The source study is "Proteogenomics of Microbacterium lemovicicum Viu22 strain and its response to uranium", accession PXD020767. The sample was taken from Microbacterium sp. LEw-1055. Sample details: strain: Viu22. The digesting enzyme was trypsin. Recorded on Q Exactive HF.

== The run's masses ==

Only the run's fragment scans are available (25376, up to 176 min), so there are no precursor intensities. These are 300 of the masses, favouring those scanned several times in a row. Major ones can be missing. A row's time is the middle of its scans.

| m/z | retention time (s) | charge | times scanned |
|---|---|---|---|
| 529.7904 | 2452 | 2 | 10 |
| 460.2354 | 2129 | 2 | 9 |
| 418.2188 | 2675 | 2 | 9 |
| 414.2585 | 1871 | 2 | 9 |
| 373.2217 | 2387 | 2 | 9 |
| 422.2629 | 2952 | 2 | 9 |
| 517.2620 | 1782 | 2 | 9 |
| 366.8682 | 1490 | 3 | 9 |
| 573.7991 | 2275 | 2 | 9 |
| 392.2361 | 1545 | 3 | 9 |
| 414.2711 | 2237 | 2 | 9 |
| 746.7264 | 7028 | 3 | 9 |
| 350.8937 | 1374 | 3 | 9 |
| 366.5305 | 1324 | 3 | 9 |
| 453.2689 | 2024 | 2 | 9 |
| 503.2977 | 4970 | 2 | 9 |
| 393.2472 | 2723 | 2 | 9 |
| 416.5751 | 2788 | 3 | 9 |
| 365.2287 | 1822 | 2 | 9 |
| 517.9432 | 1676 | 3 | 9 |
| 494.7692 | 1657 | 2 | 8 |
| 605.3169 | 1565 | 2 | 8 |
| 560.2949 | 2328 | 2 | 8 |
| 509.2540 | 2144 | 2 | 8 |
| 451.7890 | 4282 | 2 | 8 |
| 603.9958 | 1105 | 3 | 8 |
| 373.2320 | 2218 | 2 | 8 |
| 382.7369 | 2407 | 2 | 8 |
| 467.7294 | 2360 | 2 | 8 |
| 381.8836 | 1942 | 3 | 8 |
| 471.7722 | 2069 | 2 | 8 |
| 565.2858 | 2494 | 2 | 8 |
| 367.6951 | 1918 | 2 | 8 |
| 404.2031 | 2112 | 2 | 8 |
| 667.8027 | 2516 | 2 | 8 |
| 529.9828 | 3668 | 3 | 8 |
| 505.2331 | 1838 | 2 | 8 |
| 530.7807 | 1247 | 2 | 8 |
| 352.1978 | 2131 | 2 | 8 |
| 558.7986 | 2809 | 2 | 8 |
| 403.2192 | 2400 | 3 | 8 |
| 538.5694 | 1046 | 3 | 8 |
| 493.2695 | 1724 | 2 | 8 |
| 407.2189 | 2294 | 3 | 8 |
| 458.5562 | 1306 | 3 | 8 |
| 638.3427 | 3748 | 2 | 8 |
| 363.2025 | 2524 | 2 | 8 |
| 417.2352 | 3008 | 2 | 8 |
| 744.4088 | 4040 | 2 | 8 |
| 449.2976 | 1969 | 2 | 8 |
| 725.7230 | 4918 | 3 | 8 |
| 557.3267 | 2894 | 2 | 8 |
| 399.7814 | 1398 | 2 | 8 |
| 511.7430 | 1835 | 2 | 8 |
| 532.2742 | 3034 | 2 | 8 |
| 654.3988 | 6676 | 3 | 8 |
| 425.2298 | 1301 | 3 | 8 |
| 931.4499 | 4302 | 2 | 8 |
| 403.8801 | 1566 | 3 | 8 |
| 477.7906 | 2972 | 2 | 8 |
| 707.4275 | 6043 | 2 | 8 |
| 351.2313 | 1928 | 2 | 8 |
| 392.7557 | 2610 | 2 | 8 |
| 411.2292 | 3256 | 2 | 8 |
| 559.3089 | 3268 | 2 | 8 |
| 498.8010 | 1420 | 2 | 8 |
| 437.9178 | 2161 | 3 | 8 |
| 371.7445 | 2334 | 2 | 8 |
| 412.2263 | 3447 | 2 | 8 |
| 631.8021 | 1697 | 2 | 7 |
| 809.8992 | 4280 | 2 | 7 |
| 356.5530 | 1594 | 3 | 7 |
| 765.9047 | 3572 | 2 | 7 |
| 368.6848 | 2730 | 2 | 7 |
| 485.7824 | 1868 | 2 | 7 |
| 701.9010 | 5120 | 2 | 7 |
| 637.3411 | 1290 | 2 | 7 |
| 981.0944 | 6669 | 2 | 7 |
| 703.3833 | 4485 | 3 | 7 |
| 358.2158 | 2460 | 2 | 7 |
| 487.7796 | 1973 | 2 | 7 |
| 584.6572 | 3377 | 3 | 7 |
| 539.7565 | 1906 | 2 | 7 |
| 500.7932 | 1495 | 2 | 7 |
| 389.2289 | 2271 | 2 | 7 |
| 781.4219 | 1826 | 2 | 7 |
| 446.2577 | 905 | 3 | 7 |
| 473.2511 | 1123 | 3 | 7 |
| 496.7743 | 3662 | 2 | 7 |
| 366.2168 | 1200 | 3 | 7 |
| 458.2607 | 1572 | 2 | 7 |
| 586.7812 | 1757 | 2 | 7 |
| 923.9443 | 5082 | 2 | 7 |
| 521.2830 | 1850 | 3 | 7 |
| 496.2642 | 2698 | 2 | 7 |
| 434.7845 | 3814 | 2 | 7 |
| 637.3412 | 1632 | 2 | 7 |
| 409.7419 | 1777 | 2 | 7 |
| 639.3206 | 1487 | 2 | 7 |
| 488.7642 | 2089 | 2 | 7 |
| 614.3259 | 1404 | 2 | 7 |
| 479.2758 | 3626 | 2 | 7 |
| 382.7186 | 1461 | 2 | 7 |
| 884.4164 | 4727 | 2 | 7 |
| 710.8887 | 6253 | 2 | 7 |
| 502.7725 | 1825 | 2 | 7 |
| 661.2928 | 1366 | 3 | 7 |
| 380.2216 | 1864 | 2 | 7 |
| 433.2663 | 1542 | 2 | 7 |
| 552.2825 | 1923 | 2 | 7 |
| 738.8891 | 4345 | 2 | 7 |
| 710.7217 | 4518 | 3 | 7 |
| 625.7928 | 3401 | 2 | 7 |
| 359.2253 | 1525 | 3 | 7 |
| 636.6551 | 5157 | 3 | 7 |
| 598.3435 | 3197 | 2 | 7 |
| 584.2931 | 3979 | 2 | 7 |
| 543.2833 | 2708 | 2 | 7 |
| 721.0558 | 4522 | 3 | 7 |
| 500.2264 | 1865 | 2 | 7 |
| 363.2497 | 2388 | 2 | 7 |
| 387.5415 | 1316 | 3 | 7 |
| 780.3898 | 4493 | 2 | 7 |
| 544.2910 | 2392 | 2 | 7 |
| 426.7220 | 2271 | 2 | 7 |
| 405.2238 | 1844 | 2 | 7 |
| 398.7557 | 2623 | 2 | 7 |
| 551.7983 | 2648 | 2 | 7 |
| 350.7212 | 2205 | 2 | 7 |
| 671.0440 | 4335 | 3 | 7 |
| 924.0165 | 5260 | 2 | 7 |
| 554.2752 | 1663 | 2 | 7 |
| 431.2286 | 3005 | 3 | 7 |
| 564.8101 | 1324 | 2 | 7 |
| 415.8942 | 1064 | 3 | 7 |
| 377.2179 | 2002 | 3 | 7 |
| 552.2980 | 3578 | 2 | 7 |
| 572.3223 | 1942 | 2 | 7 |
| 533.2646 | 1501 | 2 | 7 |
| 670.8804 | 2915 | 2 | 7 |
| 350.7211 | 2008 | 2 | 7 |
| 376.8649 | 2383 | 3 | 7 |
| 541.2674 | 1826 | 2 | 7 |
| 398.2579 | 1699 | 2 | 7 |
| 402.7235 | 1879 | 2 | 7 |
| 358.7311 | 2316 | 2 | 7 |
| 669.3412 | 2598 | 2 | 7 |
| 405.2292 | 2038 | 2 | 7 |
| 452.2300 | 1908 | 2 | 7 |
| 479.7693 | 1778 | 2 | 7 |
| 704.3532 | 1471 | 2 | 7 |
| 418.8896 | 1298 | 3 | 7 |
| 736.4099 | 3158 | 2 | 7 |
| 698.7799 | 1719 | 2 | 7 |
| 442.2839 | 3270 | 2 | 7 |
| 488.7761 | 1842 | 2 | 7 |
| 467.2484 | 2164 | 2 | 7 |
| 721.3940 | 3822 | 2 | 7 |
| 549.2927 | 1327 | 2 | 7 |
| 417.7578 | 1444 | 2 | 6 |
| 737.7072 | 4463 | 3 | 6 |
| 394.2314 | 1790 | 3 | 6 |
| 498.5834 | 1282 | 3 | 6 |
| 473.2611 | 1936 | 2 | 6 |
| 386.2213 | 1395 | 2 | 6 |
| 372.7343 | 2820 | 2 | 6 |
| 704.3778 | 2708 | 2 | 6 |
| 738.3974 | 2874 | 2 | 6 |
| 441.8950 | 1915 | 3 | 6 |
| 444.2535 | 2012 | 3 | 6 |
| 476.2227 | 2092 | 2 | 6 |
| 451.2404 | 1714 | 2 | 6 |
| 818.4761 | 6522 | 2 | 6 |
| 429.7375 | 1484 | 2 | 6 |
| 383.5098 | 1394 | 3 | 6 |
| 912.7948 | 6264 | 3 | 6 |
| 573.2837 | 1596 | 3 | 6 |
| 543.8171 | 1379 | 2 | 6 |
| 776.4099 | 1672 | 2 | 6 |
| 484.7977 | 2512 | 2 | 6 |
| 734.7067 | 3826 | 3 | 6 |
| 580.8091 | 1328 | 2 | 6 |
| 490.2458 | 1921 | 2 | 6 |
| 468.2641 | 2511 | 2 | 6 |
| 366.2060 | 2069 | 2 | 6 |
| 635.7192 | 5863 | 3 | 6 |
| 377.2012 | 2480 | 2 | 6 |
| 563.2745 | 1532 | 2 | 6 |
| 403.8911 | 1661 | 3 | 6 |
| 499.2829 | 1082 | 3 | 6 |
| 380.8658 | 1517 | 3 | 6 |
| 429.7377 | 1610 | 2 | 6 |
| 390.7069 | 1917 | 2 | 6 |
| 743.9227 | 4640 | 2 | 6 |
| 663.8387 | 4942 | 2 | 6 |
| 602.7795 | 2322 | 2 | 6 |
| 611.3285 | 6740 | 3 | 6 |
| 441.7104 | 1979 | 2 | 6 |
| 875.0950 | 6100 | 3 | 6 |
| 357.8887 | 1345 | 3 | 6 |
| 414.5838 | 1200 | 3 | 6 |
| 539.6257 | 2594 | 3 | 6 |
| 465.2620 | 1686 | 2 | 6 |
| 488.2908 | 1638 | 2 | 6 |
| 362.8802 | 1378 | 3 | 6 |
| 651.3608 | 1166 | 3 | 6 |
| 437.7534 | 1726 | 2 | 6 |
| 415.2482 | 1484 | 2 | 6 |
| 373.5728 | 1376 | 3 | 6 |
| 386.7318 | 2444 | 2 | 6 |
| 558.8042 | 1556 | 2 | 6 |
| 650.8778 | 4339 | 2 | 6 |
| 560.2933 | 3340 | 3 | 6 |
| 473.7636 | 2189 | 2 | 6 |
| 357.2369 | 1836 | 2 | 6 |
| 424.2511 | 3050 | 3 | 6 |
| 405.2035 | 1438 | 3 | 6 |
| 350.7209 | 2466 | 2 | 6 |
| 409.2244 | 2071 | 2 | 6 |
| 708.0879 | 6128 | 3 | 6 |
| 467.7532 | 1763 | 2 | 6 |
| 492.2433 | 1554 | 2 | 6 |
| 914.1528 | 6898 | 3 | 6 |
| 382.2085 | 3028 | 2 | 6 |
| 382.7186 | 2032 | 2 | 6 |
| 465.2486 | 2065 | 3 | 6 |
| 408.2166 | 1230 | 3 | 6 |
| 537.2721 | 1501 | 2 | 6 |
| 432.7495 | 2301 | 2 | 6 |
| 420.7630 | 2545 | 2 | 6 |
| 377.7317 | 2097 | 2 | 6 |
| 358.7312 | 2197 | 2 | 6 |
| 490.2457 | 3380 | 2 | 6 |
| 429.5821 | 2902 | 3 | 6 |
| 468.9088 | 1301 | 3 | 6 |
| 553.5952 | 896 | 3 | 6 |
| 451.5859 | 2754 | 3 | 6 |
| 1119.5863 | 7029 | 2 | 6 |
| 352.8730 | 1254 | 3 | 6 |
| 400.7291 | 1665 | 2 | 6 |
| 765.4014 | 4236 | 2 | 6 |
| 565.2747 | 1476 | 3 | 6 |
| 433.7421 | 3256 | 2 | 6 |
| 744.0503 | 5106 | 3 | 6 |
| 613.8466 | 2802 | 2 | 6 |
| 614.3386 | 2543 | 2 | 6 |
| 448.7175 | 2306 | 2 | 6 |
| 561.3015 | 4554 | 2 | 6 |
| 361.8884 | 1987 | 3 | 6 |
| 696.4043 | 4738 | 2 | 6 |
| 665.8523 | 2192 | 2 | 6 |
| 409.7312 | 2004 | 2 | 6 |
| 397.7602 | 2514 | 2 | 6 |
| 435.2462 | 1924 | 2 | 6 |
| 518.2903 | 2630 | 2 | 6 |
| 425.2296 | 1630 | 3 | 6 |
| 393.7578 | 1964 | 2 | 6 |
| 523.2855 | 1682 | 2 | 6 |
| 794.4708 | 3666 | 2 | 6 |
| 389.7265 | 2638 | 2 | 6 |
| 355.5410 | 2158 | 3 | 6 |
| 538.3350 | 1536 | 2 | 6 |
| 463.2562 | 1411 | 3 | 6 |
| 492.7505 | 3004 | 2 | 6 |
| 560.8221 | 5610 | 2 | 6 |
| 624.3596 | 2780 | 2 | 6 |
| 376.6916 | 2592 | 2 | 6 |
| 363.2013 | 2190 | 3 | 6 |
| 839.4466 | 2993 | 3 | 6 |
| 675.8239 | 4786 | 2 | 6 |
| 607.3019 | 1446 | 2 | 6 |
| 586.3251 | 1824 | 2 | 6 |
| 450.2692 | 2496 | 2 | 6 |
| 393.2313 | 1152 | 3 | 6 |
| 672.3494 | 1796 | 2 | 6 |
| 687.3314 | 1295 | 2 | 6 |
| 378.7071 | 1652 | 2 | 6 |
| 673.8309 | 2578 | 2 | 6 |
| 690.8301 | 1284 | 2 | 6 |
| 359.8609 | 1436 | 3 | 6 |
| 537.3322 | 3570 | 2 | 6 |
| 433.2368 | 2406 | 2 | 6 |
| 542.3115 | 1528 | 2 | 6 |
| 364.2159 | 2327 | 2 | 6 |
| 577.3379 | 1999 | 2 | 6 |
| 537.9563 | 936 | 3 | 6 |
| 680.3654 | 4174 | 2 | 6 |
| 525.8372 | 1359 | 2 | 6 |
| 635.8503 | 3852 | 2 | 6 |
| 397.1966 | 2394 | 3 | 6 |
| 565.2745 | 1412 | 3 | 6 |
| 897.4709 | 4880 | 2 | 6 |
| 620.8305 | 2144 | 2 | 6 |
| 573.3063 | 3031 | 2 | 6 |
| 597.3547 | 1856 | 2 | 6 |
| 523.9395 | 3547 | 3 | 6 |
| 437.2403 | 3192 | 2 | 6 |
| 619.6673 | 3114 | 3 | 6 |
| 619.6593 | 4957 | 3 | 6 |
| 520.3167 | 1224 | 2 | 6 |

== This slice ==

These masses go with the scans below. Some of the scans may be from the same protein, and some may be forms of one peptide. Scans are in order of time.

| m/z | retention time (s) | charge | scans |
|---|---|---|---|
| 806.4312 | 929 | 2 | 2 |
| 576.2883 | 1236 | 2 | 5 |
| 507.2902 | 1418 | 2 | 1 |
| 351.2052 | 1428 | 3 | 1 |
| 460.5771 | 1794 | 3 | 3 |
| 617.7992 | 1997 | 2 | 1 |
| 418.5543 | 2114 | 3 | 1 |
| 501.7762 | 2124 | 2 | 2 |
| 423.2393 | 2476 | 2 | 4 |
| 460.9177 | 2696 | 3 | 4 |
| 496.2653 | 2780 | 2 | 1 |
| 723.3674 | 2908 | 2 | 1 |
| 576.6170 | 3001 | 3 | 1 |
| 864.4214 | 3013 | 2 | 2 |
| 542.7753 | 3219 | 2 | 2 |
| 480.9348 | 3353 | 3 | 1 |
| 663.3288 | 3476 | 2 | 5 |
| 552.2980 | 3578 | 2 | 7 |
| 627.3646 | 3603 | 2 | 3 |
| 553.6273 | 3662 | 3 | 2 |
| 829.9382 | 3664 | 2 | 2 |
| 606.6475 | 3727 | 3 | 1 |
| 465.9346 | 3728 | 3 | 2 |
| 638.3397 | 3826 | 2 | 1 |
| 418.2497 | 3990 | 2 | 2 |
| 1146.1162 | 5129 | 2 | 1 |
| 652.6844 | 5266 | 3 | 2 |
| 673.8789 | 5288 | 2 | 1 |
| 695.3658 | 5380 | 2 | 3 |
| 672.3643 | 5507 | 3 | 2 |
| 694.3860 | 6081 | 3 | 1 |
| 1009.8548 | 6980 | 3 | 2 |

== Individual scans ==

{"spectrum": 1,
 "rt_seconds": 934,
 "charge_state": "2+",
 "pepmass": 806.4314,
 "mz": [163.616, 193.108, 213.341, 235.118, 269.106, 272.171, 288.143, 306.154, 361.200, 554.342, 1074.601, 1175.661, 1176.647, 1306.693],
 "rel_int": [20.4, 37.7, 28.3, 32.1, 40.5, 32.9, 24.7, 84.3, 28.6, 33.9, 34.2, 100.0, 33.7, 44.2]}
Proposed peptide: APHMTGGGIVHGPKPR [probable]
Ion assignments: 1175.66 -> y12, 306.15 -> b3, 1306.69 -> y13, 269.11 -> internal-HM, 1074.60 -> y11, 554.34 -> y5, 272.17 -> y2, 235.12 -> internal-PH, 288.14 -> b3-H2O

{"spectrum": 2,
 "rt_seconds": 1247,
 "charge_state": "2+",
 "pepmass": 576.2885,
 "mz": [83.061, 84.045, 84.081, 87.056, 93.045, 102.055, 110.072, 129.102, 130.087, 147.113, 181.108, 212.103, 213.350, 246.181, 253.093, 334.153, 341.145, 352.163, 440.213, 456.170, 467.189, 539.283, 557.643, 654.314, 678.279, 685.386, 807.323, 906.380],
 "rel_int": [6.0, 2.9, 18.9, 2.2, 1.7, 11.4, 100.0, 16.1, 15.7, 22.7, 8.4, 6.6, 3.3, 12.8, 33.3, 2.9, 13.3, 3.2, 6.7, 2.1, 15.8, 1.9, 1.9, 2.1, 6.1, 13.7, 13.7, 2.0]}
Proposed peptide: HDVDPNEVVK [confident]
Ion assignments: 110.07 -> imm(H), 253.09 -> b2, 147.11 -> y1, 84.08 -> imm(K-NH3), 129.10 -> y1-H2O, 467.19 -> b4, 130.09 -> y1-NH3, 685.39 -> y6, 807.32 -> b7, 341.15 -> internal-PNE, 246.18 -> y2, 102.06 -> imm(E), 440.21 -> internal-PNEV, 212.10 -> internal-PN, 678.28 -> b6, 352.16 -> b3, 84.05 -> imm(E-H2O), 334.15 -> b3-H2O, 87.06 -> imm(N), 456.17 -> internal-DPNE, 906.38 -> b8, 539.28 -> internal-PNEVV

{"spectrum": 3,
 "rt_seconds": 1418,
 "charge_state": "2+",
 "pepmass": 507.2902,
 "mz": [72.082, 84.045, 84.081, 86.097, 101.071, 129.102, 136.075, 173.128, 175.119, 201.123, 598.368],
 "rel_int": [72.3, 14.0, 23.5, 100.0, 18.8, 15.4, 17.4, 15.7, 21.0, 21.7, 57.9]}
Proposed peptide: LSSQPGVAVR [probable]
Ion assignments: 86.10 -> imm(L/I), 72.08 -> imm(V), 598.37 -> y6, 201.12 -> b2, 175.12 -> y1, 101.07 -> imm(Q), 173.13 -> a2, 84.05 -> imm(Q-NH3)

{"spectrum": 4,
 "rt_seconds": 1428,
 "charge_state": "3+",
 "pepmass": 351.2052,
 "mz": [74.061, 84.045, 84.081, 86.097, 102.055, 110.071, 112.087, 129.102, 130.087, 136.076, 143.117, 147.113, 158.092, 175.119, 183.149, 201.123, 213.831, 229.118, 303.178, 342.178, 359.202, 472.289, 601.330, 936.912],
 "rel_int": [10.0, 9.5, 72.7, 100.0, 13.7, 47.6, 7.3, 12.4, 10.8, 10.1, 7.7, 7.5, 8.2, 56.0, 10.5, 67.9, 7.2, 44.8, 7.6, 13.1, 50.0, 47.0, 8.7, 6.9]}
Proposed peptide: unknown

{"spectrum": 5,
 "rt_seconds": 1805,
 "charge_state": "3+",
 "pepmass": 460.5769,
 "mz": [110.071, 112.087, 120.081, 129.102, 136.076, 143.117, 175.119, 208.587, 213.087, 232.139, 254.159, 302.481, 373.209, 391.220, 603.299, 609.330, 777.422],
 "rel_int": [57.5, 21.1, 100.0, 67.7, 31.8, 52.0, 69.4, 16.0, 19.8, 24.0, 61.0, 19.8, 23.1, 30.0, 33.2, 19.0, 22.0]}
Proposed peptide: RPHPDPATYLGR [confident]
Ion assignments: 175.12 -> y1, 254.16 -> b2, 110.07 -> imm(H), 603.30 -> b5, 136.08 -> imm(Y), 391.22 -> b3, 232.14 -> y2, 373.21 -> b3-H2O, 777.42 -> y7, 112.09 -> imm(R-NH3), 213.09 -> internal-PD, 609.33 -> y5

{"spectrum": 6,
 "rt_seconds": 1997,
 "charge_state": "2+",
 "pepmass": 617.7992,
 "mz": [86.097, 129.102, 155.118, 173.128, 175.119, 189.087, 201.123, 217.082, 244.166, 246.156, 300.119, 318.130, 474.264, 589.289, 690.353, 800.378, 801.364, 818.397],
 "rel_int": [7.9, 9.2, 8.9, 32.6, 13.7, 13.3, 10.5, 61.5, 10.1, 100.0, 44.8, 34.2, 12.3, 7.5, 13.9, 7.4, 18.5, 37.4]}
Proposed peptide: TDTVQTDLDAR [confident]
Ion assignments: 246.16 -> y2, 217.08 -> b2, 300.12 -> b3-H2O, 818.40 -> y7, 318.13 -> b3, 173.13 -> internal-TV-CO, 801.36 -> y7-NH3, 690.35 -> y6, 175.12 -> y1, 189.09 -> a2, 474.26 -> y4, 201.12 -> internal-TV, 86.10 -> imm(L/I), 589.29 -> y5, 800.38 -> y7-H2O

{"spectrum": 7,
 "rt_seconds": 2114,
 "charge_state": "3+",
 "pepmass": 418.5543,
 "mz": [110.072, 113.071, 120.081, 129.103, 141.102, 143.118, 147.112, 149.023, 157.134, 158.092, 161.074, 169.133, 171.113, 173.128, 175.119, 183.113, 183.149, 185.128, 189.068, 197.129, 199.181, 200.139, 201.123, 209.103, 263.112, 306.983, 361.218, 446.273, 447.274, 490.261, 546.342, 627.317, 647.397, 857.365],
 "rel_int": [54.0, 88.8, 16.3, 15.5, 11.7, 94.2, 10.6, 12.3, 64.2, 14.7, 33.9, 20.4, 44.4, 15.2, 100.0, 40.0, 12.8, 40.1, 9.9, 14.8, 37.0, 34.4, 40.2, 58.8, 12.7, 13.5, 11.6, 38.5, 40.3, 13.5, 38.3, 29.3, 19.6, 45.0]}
Proposed peptide: VALIDDHESVR [confident]
Ion assignments: 175.12 -> y1, 143.12 -> a2, 110.07 -> imm(H), 857.37 -> y7, 171.11 -> b2, 627.32 -> y5, 158.09 -> y1-NH3, 490.26 -> y4, 361.22 -> y3

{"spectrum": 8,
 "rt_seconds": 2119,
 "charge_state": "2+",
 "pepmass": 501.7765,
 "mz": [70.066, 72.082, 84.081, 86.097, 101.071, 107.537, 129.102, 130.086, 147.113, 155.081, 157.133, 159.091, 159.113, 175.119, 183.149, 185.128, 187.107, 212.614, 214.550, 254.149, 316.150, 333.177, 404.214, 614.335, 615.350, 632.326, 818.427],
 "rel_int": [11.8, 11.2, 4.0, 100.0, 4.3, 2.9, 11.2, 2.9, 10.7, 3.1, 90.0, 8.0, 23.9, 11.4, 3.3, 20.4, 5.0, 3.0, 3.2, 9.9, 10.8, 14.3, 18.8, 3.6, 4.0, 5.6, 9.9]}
Proposed peptide: ALSVEVAGEK [confident]
Ion assignments: 86.10 -> imm(L/I), 157.13 -> a2, 159.11 -> internal-SV-CO, 185.13 -> b2, 404.21 -> y4, 333.18 -> y3, 129.10 -> y1-H2O, 72.08 -> imm(V), 316.15 -> y3-NH3, 147.11 -> y1, 254.15 -> b3-H2O, 818.43 -> y8, 632.33 -> y6, 187.11 -> internal-SV, 84.08 -> imm(K-NH3), 130.09 -> y1-NH3

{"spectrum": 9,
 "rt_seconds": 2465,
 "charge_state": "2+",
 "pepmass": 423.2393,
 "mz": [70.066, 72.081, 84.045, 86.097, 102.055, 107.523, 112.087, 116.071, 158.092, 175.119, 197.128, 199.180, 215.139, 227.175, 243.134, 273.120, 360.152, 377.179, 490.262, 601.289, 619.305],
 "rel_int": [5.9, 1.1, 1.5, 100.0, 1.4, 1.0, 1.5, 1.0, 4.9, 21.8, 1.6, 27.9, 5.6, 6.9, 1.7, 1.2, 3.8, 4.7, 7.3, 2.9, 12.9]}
Proposed peptide: LLEISDR [confident]
Ion assignments: 86.10 -> imm(L/I), 199.18 -> a2, 175.12 -> y1, 619.31 -> y5, 490.26 -> y4, 227.18 -> b2, 215.14 -> internal-LE-CO, 158.09 -> y1-NH3, 377.18 -> y3, 360.15 -> y3-NH3, 601.29 -> y5-H2O, 243.13 -> internal-LE, 84.05 -> imm(E-H2O), 112.09 -> imm(R-NH3), 102.06 -> imm(E), 273.12 -> y2-NH3

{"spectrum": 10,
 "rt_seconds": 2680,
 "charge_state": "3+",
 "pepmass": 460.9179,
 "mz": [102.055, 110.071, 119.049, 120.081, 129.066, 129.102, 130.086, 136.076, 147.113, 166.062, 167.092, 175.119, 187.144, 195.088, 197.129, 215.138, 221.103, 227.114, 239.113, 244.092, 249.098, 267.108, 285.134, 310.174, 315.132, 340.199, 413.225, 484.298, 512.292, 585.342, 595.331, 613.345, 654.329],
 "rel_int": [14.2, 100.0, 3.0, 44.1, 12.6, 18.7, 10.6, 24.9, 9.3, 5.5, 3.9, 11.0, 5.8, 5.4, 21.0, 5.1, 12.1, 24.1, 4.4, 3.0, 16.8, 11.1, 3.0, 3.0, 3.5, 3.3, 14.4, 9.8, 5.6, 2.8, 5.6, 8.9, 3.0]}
Proposed peptide: RAGAGVTLNEALHA as its M+1 isotope [probable]
Ion assignments: 110.07 -> imm(H), 227.11 -> y2, 413.23 -> b5, 102.06 -> imm(E), 484.30 -> a6, 613.35 -> b7, 512.29 -> b6, 595.33 -> b7-H2O, 315.13 -> internal-NEA, 340.20 -> y3, 654.33 -> y6

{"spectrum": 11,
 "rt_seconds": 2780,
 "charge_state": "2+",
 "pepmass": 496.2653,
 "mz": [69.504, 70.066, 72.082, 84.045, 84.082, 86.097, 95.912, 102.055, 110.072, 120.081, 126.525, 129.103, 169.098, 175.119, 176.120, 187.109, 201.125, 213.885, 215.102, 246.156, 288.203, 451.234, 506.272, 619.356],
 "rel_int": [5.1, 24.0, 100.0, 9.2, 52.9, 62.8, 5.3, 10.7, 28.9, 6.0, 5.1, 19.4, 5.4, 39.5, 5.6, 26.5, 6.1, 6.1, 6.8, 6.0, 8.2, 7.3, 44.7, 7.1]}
Proposed peptide: TAEALAM[Oxidation]LR [confident]
Ion assignments: 86.10 -> imm(L/I), 506.27 -> y4, 175.12 -> y1, 102.06 -> imm(E), 84.05 -> imm(E-H2O), 288.20 -> y2, 619.36 -> y5, 176.12 -> y1 13C

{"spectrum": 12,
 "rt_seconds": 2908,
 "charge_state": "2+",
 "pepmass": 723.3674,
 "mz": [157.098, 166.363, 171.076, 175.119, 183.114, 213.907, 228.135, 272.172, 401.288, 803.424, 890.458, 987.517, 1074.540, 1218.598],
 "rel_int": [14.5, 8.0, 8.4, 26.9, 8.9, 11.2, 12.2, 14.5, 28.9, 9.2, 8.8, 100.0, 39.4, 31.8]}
Proposed peptide: GAVGSSPSSEADILR [confident]
Ion assignments: 987.52 -> y9, 1074.54 -> y10, 1218.60 -> y12, 401.29 -> y3, 175.12 -> y1, 157.10 -> internal-VG, 228.14 -> b3, 803.42 -> y7, 890.46 -> y8

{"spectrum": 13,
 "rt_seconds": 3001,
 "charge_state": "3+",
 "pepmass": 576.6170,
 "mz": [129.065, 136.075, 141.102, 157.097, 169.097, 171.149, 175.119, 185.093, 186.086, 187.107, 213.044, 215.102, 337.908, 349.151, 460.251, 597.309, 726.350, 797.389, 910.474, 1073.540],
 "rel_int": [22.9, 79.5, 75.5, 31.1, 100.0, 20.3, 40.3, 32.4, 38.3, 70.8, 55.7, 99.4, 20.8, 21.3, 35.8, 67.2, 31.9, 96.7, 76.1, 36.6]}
Proposed peptide: VDSPAGQYLAEHGVER [confident]
Ion assignments: 169.10 -> internal-PA, 215.10 -> b2, 797.39 -> y7, 136.08 -> imm(Y), 910.47 -> y8, 141.10 -> internal-PA-CO, 187.11 -> a2, 597.31 -> y5, 175.12 -> y1, 186.09 -> internal-GQ, 1073.54 -> y9, 460.25 -> y4, 185.09 -> internal-SP, 726.35 -> y6, 157.10 -> internal-GV, 129.07 -> internal-AG, 349.15 -> internal-GQY

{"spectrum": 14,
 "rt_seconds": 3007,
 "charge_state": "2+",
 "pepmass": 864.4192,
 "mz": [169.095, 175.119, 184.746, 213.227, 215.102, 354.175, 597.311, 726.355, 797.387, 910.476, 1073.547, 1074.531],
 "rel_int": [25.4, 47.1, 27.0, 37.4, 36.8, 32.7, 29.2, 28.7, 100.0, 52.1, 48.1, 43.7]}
Same neutral mass as scan 13, in a different charge state and at about the same time. Recurring here: scan 13's b2, y1, y5, y6, y7, y8 and y9.
Proposed peptide: VDSPAGQYLAEHGVER [probable]
Ion assignments: 797.39 -> y7, 910.48 -> y8, 1073.55 -> y9, 175.12 -> y1, 215.10 -> b2, 354.18 -> internal-PAGQ, 597.31 -> y5, 726.36 -> y6

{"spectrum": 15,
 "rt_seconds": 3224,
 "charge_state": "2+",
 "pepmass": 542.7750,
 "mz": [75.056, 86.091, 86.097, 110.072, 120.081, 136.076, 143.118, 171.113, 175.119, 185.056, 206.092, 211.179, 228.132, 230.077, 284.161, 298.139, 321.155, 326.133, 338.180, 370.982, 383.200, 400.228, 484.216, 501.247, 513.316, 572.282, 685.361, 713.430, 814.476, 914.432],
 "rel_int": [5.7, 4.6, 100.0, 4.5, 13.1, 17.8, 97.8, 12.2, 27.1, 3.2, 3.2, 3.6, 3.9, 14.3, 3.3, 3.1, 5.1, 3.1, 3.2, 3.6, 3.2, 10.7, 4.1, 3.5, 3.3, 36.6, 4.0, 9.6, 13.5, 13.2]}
Proposed peptide: GIDNIAYYR [confident]
Ion assignments: 86.10 -> imm(L/I), 143.12 -> a2, 572.28 -> y4, 175.12 -> y1, 136.08 -> imm(Y), 230.08 -> internal-DN, 914.43 -> y7, 171.11 -> b2, 321.16 -> y2-NH3, 484.22 -> y3-NH3, 685.36 -> y5, 228.13 -> internal-NI, 501.25 -> y3, 338.18 -> y2
Another precursor seems to contribute: TGITTVIPGAR [z=2] - 400.23 -> y4, 513.32 -> y5, 713.43 -> y7, 814.48 -> y8

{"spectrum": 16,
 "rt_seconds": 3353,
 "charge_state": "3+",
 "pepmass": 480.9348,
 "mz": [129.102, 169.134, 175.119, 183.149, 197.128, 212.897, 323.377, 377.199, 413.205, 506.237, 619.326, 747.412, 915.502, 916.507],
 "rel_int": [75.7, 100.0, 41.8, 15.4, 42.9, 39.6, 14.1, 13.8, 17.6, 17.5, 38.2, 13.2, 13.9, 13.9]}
Proposed peptide: LPVTDPAKLEAMR [confident]
Ion assignments: 175.12 -> y1, 619.33 -> y5, 413.21 -> internal-PVTD, 506.24 -> y4, 183.15 -> a2, 916.51 -> y8 13C, 915.50 -> y8, 377.20 -> y3, 747.41 -> y6

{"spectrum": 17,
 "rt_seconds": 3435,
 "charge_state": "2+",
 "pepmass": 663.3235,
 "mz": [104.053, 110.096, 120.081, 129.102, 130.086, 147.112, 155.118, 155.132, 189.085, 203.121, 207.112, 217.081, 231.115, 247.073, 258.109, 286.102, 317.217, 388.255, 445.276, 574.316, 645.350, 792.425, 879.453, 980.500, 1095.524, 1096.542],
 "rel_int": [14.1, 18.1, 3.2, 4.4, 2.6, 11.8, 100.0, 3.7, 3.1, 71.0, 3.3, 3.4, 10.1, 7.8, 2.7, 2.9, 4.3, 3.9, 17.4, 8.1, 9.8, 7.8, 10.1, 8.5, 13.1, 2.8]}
Proposed peptide: VMDTSFAEGAGIK [confident]
Ion assignments: 203.12 -> a2, 445.28 -> y5, 104.05 -> imm(M), 1095.52 -> y11, 147.11 -> y1, 231.12 -> b2, 879.45 -> y9, 645.35 -> y7, 980.50 -> y10, 574.32 -> y6, 792.43 -> y8, 247.07 -> internal-MD, 129.10 -> y1-H2O, 317.22 -> y3, 388.26 -> y4, 217.08 -> internal-DT, 120.08 -> imm(F), 189.09 -> internal-TS, 258.11 -> internal-AEG, 130.09 -> y1-NH3

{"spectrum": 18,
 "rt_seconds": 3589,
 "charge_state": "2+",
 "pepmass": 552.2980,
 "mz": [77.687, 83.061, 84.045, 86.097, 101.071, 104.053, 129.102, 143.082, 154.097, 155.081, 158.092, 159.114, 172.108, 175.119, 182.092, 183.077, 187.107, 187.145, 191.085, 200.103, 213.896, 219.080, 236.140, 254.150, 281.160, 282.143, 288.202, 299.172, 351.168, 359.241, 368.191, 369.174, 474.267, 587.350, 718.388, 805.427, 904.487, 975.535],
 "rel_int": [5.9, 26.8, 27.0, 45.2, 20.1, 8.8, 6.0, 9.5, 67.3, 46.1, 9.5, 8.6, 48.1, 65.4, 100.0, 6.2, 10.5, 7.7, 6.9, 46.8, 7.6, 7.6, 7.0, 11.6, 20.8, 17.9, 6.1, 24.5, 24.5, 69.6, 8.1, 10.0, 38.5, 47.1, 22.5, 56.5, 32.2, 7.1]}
Proposed peptide: QAVSMIDAIR [confident]
Ion assignments: 182.09 -> b2-H2O, 359.24 -> y3, 175.12 -> y1, 805.43 -> y7, 172.11 -> a2, 587.35 -> y5, 200.10 -> b2, 86.10 -> imm(L/I), 474.27 -> y4, 904.49 -> y8, 84.05 -> imm(Q-NH3), 299.17 -> b3, 718.39 -> y6, 281.16 -> b3-H2O, 101.07 -> a1, 282.14 -> b3-NH3, 187.11 -> internal-VS, 369.17 -> b4-NH3, 158.09 -> y1-NH3, 104.05 -> imm(M), 159.11 -> internal-VS-CO, 368.19 -> b4-H2O, 219.08 -> internal-SM, 975.54 -> y9, 191.09 -> internal-SM-CO, 183.08 -> b2-NH3, 288.20 -> y2

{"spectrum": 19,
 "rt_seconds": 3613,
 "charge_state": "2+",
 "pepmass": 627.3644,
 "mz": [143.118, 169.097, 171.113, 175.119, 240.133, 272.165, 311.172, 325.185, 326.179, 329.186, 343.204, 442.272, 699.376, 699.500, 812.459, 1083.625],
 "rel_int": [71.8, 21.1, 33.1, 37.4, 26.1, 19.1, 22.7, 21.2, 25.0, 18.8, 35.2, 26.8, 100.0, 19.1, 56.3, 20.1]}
Proposed peptide: AVSALIAGEVPAR [confident]
Ion assignments: 699.38 -> y7, 143.12 -> a2, 812.46 -> b9, 175.12 -> y1, 343.20 -> y3, 171.11 -> b2, 442.27 -> b5, 240.13 -> b3-H2O, 326.18 -> y3-NH3, 311.17 -> b4-H2O, 169.10 -> internal-PA, 1083.63 -> y11, 329.19 -> b4

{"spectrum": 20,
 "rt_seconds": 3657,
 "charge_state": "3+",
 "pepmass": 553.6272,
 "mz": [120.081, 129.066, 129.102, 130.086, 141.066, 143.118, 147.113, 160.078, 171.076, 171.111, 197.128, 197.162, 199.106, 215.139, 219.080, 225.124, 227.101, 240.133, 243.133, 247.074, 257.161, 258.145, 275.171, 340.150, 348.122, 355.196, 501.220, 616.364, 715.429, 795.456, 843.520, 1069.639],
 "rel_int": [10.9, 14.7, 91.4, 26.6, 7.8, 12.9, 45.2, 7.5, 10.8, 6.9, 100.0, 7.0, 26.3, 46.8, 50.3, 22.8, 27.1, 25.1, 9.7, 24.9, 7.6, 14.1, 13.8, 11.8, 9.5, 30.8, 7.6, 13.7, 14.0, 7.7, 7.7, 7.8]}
Proposed peptide: ELDMTPEKVIEVQK [confident]
Ion assignments: 129.10 -> y1-H2O, 215.14 -> a2, 147.11 -> y1, 355.20 -> internal-PEK, 130.09 -> y1-NH3, 225.12 -> b2-H2O, 258.15 -> y2-NH3, 715.43 -> y6, 275.17 -> y2, 616.36 -> y5, 340.15 -> b3-H2O, 243.13 -> b2, 348.12 -> internal-DMT, 843.52 -> y7, 257.16 -> y2-H2O

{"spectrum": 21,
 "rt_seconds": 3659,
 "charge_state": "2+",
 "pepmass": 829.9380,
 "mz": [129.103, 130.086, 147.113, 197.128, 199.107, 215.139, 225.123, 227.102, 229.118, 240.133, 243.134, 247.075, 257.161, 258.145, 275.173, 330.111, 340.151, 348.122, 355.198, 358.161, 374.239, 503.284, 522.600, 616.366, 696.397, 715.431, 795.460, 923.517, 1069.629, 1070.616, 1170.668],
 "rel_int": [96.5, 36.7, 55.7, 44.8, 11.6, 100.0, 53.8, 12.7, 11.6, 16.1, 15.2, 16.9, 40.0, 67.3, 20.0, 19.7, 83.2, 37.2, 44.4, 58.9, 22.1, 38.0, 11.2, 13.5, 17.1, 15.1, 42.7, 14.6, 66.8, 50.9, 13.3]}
The same neutral mass as scan 20, in a different charge state and at about the same time. Recurring here: that scan's b2, y1, y2, y5 and y6.
Proposed peptide: ELDMTPEKVIEVQK [confident]
Ion assignments: 215.14 -> a2, 129.10 -> y1-H2O, 340.15 -> b3-H2O, 258.15 -> y2-NH3, 1069.63 -> y9, 358.16 -> b3, 147.11 -> y1, 225.12 -> b2-H2O, 355.20 -> internal-PEK, 257.16 -> y2-H2O, 503.28 -> y4, 348.12 -> internal-DMT, 130.09 -> y1-NH3, 374.24 -> y3, 275.17 -> y2, 330.11 -> internal-DMT-H2O, 696.40 -> internal-PEKVIE, 247.08 -> internal-DM, 243.13 -> b2, 715.43 -> y6, 616.37 -> y5, 1170.67 -> y10, 227.10 -> internal-PE, 199.11 -> internal-TP, 229.12 -> internal-LD

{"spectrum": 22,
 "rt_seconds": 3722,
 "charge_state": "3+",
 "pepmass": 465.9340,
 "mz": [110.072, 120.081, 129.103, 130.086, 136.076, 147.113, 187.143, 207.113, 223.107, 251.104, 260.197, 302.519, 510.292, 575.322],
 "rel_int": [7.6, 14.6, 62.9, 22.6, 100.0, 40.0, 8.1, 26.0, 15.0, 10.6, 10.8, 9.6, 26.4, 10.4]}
Proposed peptide: LAKDFPTISYIK [probable]
Ion assignments: 136.08 -> imm(Y), 129.10 -> y1-H2O, 147.11 -> y1, 510.29 -> y4, 130.09 -> y1-NH3, 223.11 -> internal-SY-CO, 120.08 -> imm(F), 260.20 -> y2, 251.10 -> internal-SY, 575.32 -> b5

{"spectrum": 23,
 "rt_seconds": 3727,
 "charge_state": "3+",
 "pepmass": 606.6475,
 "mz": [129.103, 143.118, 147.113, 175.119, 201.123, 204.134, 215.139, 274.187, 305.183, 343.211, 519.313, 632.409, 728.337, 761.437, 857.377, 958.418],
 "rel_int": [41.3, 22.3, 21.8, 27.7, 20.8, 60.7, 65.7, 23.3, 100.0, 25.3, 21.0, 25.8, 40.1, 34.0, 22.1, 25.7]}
Proposed peptide: NNRIDDETVELTLTGK [confident]
Ion assignments: 305.18 -> y3, 215.14 -> internal-LT, 204.13 -> y2, 129.10 -> y1-H2O, 728.34 -> b6, 761.44 -> y7, 632.41 -> y6, 958.42 -> b8, 857.38 -> b7, 147.11 -> y1, 519.31 -> y5, 201.12 -> y4-NH3^2

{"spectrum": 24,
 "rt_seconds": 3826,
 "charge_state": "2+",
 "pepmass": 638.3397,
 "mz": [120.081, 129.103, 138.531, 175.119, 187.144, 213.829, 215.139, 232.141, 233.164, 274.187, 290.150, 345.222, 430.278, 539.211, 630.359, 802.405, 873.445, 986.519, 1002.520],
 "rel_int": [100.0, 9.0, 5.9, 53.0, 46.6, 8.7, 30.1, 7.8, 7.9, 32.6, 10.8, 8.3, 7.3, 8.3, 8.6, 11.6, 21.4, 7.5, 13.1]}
Proposed peptide: AAFLAGDAELAAR [confident]
Ion assignments: 120.08 -> imm(F), 175.12 -> y1, 873.45 -> y9, 802.41 -> y8, 290.15 -> b3, 630.36 -> y6, 986.52 -> y10, 430.28 -> y4

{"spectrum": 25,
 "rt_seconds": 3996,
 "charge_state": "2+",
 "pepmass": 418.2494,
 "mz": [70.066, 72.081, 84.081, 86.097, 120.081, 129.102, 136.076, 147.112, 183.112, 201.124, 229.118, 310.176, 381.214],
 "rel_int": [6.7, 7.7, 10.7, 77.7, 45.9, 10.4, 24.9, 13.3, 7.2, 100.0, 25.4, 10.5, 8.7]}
Proposed peptide: DLLLAYK [confident]
Ion assignments: 201.12 -> a2, 86.10 -> imm(L/I), 229.12 -> b2, 136.08 -> imm(Y), 147.11 -> y1, 84.08 -> imm(K-NH3), 310.18 -> y2, 129.10 -> y1-H2O, 381.21 -> y3

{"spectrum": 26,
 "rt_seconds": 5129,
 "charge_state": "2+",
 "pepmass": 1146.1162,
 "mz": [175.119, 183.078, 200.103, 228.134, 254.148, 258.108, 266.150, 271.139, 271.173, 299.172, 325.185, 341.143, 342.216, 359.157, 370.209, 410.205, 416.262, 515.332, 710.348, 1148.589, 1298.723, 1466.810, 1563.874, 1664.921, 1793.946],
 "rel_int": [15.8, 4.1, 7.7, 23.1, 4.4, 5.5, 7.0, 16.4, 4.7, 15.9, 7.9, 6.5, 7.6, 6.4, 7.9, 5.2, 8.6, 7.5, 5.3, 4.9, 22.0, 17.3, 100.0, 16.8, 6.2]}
Proposed peptide: AGVAAQETPPAPTETELLVQIR [confident]
Ion assignments: 1563.87 -> y14, 228.13 -> b3, 1298.72 -> y11, 1466.81 -> y13, 1664.92 -> y15, 271.14 -> internal-AAQ, 299.17 -> b4, 175.12 -> y1, 416.26 -> y3, 370.21 -> b5, 200.10 -> internal-AQ, 342.22 -> a5, 515.33 -> y4, 266.15 -> internal-PPA, 341.14 -> internal-QET-H2O, 359.16 -> internal-QET, 258.11 -> internal-QE, 710.35 -> b8-H2O, 271.17 -> y2-NH3

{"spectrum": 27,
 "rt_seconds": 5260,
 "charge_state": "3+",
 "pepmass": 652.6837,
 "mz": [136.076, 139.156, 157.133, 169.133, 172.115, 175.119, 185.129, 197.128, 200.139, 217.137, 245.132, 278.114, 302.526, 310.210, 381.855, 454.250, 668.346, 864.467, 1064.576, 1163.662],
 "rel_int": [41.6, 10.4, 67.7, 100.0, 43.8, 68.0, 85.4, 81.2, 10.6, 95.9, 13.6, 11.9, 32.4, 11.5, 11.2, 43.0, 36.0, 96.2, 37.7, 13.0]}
Proposed peptide: MLASYNLVSLPVVDAAHR [probable]
Ion assignments: 169.13 -> internal-PV-CO, 864.47 -> y8, 217.14 -> a2, 185.13 -> internal-LA, 197.13 -> internal-PV, 175.12 -> y1, 157.13 -> internal-LA-CO, 454.25 -> y4, 136.08 -> imm(Y), 1064.58 -> y10, 668.35 -> y6, 245.13 -> b2, 1163.66 -> y11, 278.11 -> internal-YN, 310.21 -> internal-LPV

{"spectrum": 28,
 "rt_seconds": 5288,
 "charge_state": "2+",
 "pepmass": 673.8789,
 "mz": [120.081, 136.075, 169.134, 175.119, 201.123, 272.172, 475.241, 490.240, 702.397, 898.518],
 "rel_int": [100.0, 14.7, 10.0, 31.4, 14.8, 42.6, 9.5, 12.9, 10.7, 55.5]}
Proposed peptide: ISFTPVIVPMSR [likely]
Ion assignments: 120.08 -> imm(F), 898.52 -> y8, 175.12 -> y1, 201.12 -> b2, 490.24 -> y4, 702.40 -> y6

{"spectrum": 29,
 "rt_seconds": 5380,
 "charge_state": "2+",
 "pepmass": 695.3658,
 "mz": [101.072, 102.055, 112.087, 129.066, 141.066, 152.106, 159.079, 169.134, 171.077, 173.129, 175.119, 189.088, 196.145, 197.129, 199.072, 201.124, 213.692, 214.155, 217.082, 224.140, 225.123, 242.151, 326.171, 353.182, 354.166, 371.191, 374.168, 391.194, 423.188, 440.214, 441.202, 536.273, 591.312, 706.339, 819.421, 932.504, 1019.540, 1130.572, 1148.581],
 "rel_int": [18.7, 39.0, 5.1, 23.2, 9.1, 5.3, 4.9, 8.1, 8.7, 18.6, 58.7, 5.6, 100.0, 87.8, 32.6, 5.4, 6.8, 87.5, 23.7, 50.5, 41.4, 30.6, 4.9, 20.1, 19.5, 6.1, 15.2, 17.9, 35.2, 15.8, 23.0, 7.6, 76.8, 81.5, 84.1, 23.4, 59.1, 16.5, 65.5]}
Proposed peptide: QLESLLDSLSER [confident]
Ion assignments: 214.16 -> a2, 819.42 -> y7, 706.34 -> y6, 591.31 -> y5, 1148.58 -> y10, 1019.54 -> y9, 175.12 -> y1, 224.14 -> b2-H2O, 225.12 -> b2-NH3, 102.06 -> imm(E), 199.07 -> internal-ES-H2O, 242.15 -> b2, 217.08 -> internal-ES, 932.50 -> y8, 441.20 -> b4-NH3, 353.18 -> b3-H2O, 354.17 -> b3-NH3, 101.07 -> a1, 173.13 -> internal-SL-CO, 391.19 -> y3, 1130.57 -> y10-H2O, 440.21 -> b4-H2O, 374.17 -> y3-NH3, 371.19 -> b3, 189.09 -> internal-ES-CO, 201.12 -> internal-SL, 112.09 -> imm(R-NH3)

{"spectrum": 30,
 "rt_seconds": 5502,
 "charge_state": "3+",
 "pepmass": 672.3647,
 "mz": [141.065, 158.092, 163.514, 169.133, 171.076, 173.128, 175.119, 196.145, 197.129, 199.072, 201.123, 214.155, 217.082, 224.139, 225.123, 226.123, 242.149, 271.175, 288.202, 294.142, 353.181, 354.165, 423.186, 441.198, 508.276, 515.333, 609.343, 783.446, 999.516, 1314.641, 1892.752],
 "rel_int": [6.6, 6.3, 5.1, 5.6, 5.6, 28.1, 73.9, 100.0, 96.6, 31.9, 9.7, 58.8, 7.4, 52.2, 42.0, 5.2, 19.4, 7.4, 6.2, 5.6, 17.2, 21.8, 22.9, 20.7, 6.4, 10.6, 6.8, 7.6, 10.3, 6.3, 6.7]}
Proposed peptide: QLESLLDSLSEREAGVIR [probable]
Ion assignments: 175.12 -> y1, 214.16 -> a2, 224.14 -> b2-H2O, 225.12 -> b2-NH3, 199.07 -> internal-ES-H2O, 173.13 -> internal-SL-CO, 354.17 -> b3-NH3, 441.20 -> b4-NH3, 242.15 -> b2, 353.18 -> b3-H2O, 515.33 -> y5, 201.12 -> internal-SL, 783.45 -> y7-NH3, 271.18 -> y2-NH3, 217.08 -> internal-ES, 158.09 -> y1-NH3, 288.20 -> y2

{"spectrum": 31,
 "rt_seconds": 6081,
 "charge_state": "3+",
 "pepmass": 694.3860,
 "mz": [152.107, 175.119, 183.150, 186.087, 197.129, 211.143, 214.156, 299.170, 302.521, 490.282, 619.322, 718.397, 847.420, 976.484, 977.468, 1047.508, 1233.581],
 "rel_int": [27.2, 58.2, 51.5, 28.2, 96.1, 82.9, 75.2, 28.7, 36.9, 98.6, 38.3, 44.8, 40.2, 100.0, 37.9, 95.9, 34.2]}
Proposed peptide: QIGKVPLLNAAEEVELAMR [probable]
Ion assignments: 976.48 -> y8, 490.28 -> y4, 197.13 -> internal-VP, 1047.51 -> y9, 211.14 -> internal-PL, 214.16 -> a2, 175.12 -> y1, 183.15 -> internal-PL-CO, 718.40 -> y6, 847.42 -> y7, 619.32 -> y5, 299.17 -> b3, 186.09 -> internal-NA

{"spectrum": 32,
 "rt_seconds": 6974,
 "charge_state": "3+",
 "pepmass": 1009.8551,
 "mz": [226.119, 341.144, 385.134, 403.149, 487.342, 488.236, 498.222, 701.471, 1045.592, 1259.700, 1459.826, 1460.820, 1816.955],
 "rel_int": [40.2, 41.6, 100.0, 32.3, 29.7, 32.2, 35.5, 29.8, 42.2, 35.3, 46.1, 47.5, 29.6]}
Proposed peptide: EASDLVSPQDVADLQSLVDAGTLTDKLAR [possible]
Ion assignments: 385.13 -> b4-H2O, 1460.82 -> y14 13C, 1459.83 -> y14, 1045.59 -> y10, 226.12 -> internal-PQ, 498.22 -> b5-H2O, 1259.70 -> y12, 403.15 -> b4, 487.34 -> y4

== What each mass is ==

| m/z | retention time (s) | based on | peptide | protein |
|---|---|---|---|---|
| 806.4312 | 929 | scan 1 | APHMTGGGIVHGPKPR | rplD |
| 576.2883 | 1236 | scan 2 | HDVDPNEVVK | - |
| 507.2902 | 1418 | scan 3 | LSSQPGVAVR | - |
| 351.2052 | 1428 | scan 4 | unknown | - |
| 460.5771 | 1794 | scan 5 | RPHPDPATYLGR | - |
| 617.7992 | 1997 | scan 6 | TDTVQTDLDAR | - |
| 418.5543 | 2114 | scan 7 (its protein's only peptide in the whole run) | VALIDDHESVR | Response regulator (A0AAJ6ASL8) (rests on one peptide) |
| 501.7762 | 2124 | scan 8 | ALSVEVAGEK | - |
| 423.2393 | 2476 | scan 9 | LLEISDR | ftsZ |
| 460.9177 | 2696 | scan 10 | RAGAGVTLNEALHA as its M+1 isotope | - |
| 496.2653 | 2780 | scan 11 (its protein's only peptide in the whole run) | TAEALAM[Oxidation]LR | Tetratrico peptide repeat group 5 domain-containing protein (A0A147FBJ4) (rests on one peptide) |
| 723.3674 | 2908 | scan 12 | GAVGSSPSSEADILR | - |
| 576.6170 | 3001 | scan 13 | VDSPAGQYLAEHGVER | - |
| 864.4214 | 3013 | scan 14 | VDSPAGQYLAEHGVER | - |
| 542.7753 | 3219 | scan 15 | GIDNIAYYR | - |
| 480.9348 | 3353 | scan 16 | LPVTDPAKLEAMR | - |
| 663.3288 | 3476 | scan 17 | VMDTSFAEGAGIK | - |
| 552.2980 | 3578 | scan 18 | QAVSMIDAIR | - |
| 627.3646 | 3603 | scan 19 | AVSALIAGEVPAR | - |
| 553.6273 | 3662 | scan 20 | ELDMTPEKVIEVQK | sigA |
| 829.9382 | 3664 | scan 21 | ELDMTPEKVIEVQK | sigA |
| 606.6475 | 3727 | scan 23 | NNRIDDETVELTLTGK | - |
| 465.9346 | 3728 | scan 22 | LAKDFPTISYIK | - |
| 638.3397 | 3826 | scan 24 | AAFLAGDAELAAR | - |
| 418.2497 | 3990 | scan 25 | DLLLAYK | - |
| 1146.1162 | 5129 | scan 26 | AGVAAQETPPAPTETELLVQIR | - |
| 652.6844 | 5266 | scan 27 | MLASYNLVSLPVVDAAHR | - |
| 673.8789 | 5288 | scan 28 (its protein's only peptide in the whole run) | ISFTPVIVPMSR (uncertain) | argC, if the peptide is right (rests on one peptide) |
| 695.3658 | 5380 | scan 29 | QLESLLDSLSER | sigA |
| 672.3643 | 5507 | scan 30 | QLESLLDSLSEREAGVIR | sigA |
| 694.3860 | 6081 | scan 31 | QIGKVPLLNAAEEVELAMR | sigA |
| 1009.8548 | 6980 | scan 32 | EASDLVSPQDVADLQSLVDAGTLTDKLAR (uncertain) | - |

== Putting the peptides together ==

- Scans 20, 21, 29, 30 and 31: 4 peptides of RNA polymerase sigma factor SigA (sigA, A0A2T7W450, Microbacterium testaceum). These scans cover residues 150-168, 316-329 and 373-390 of its 442 residues.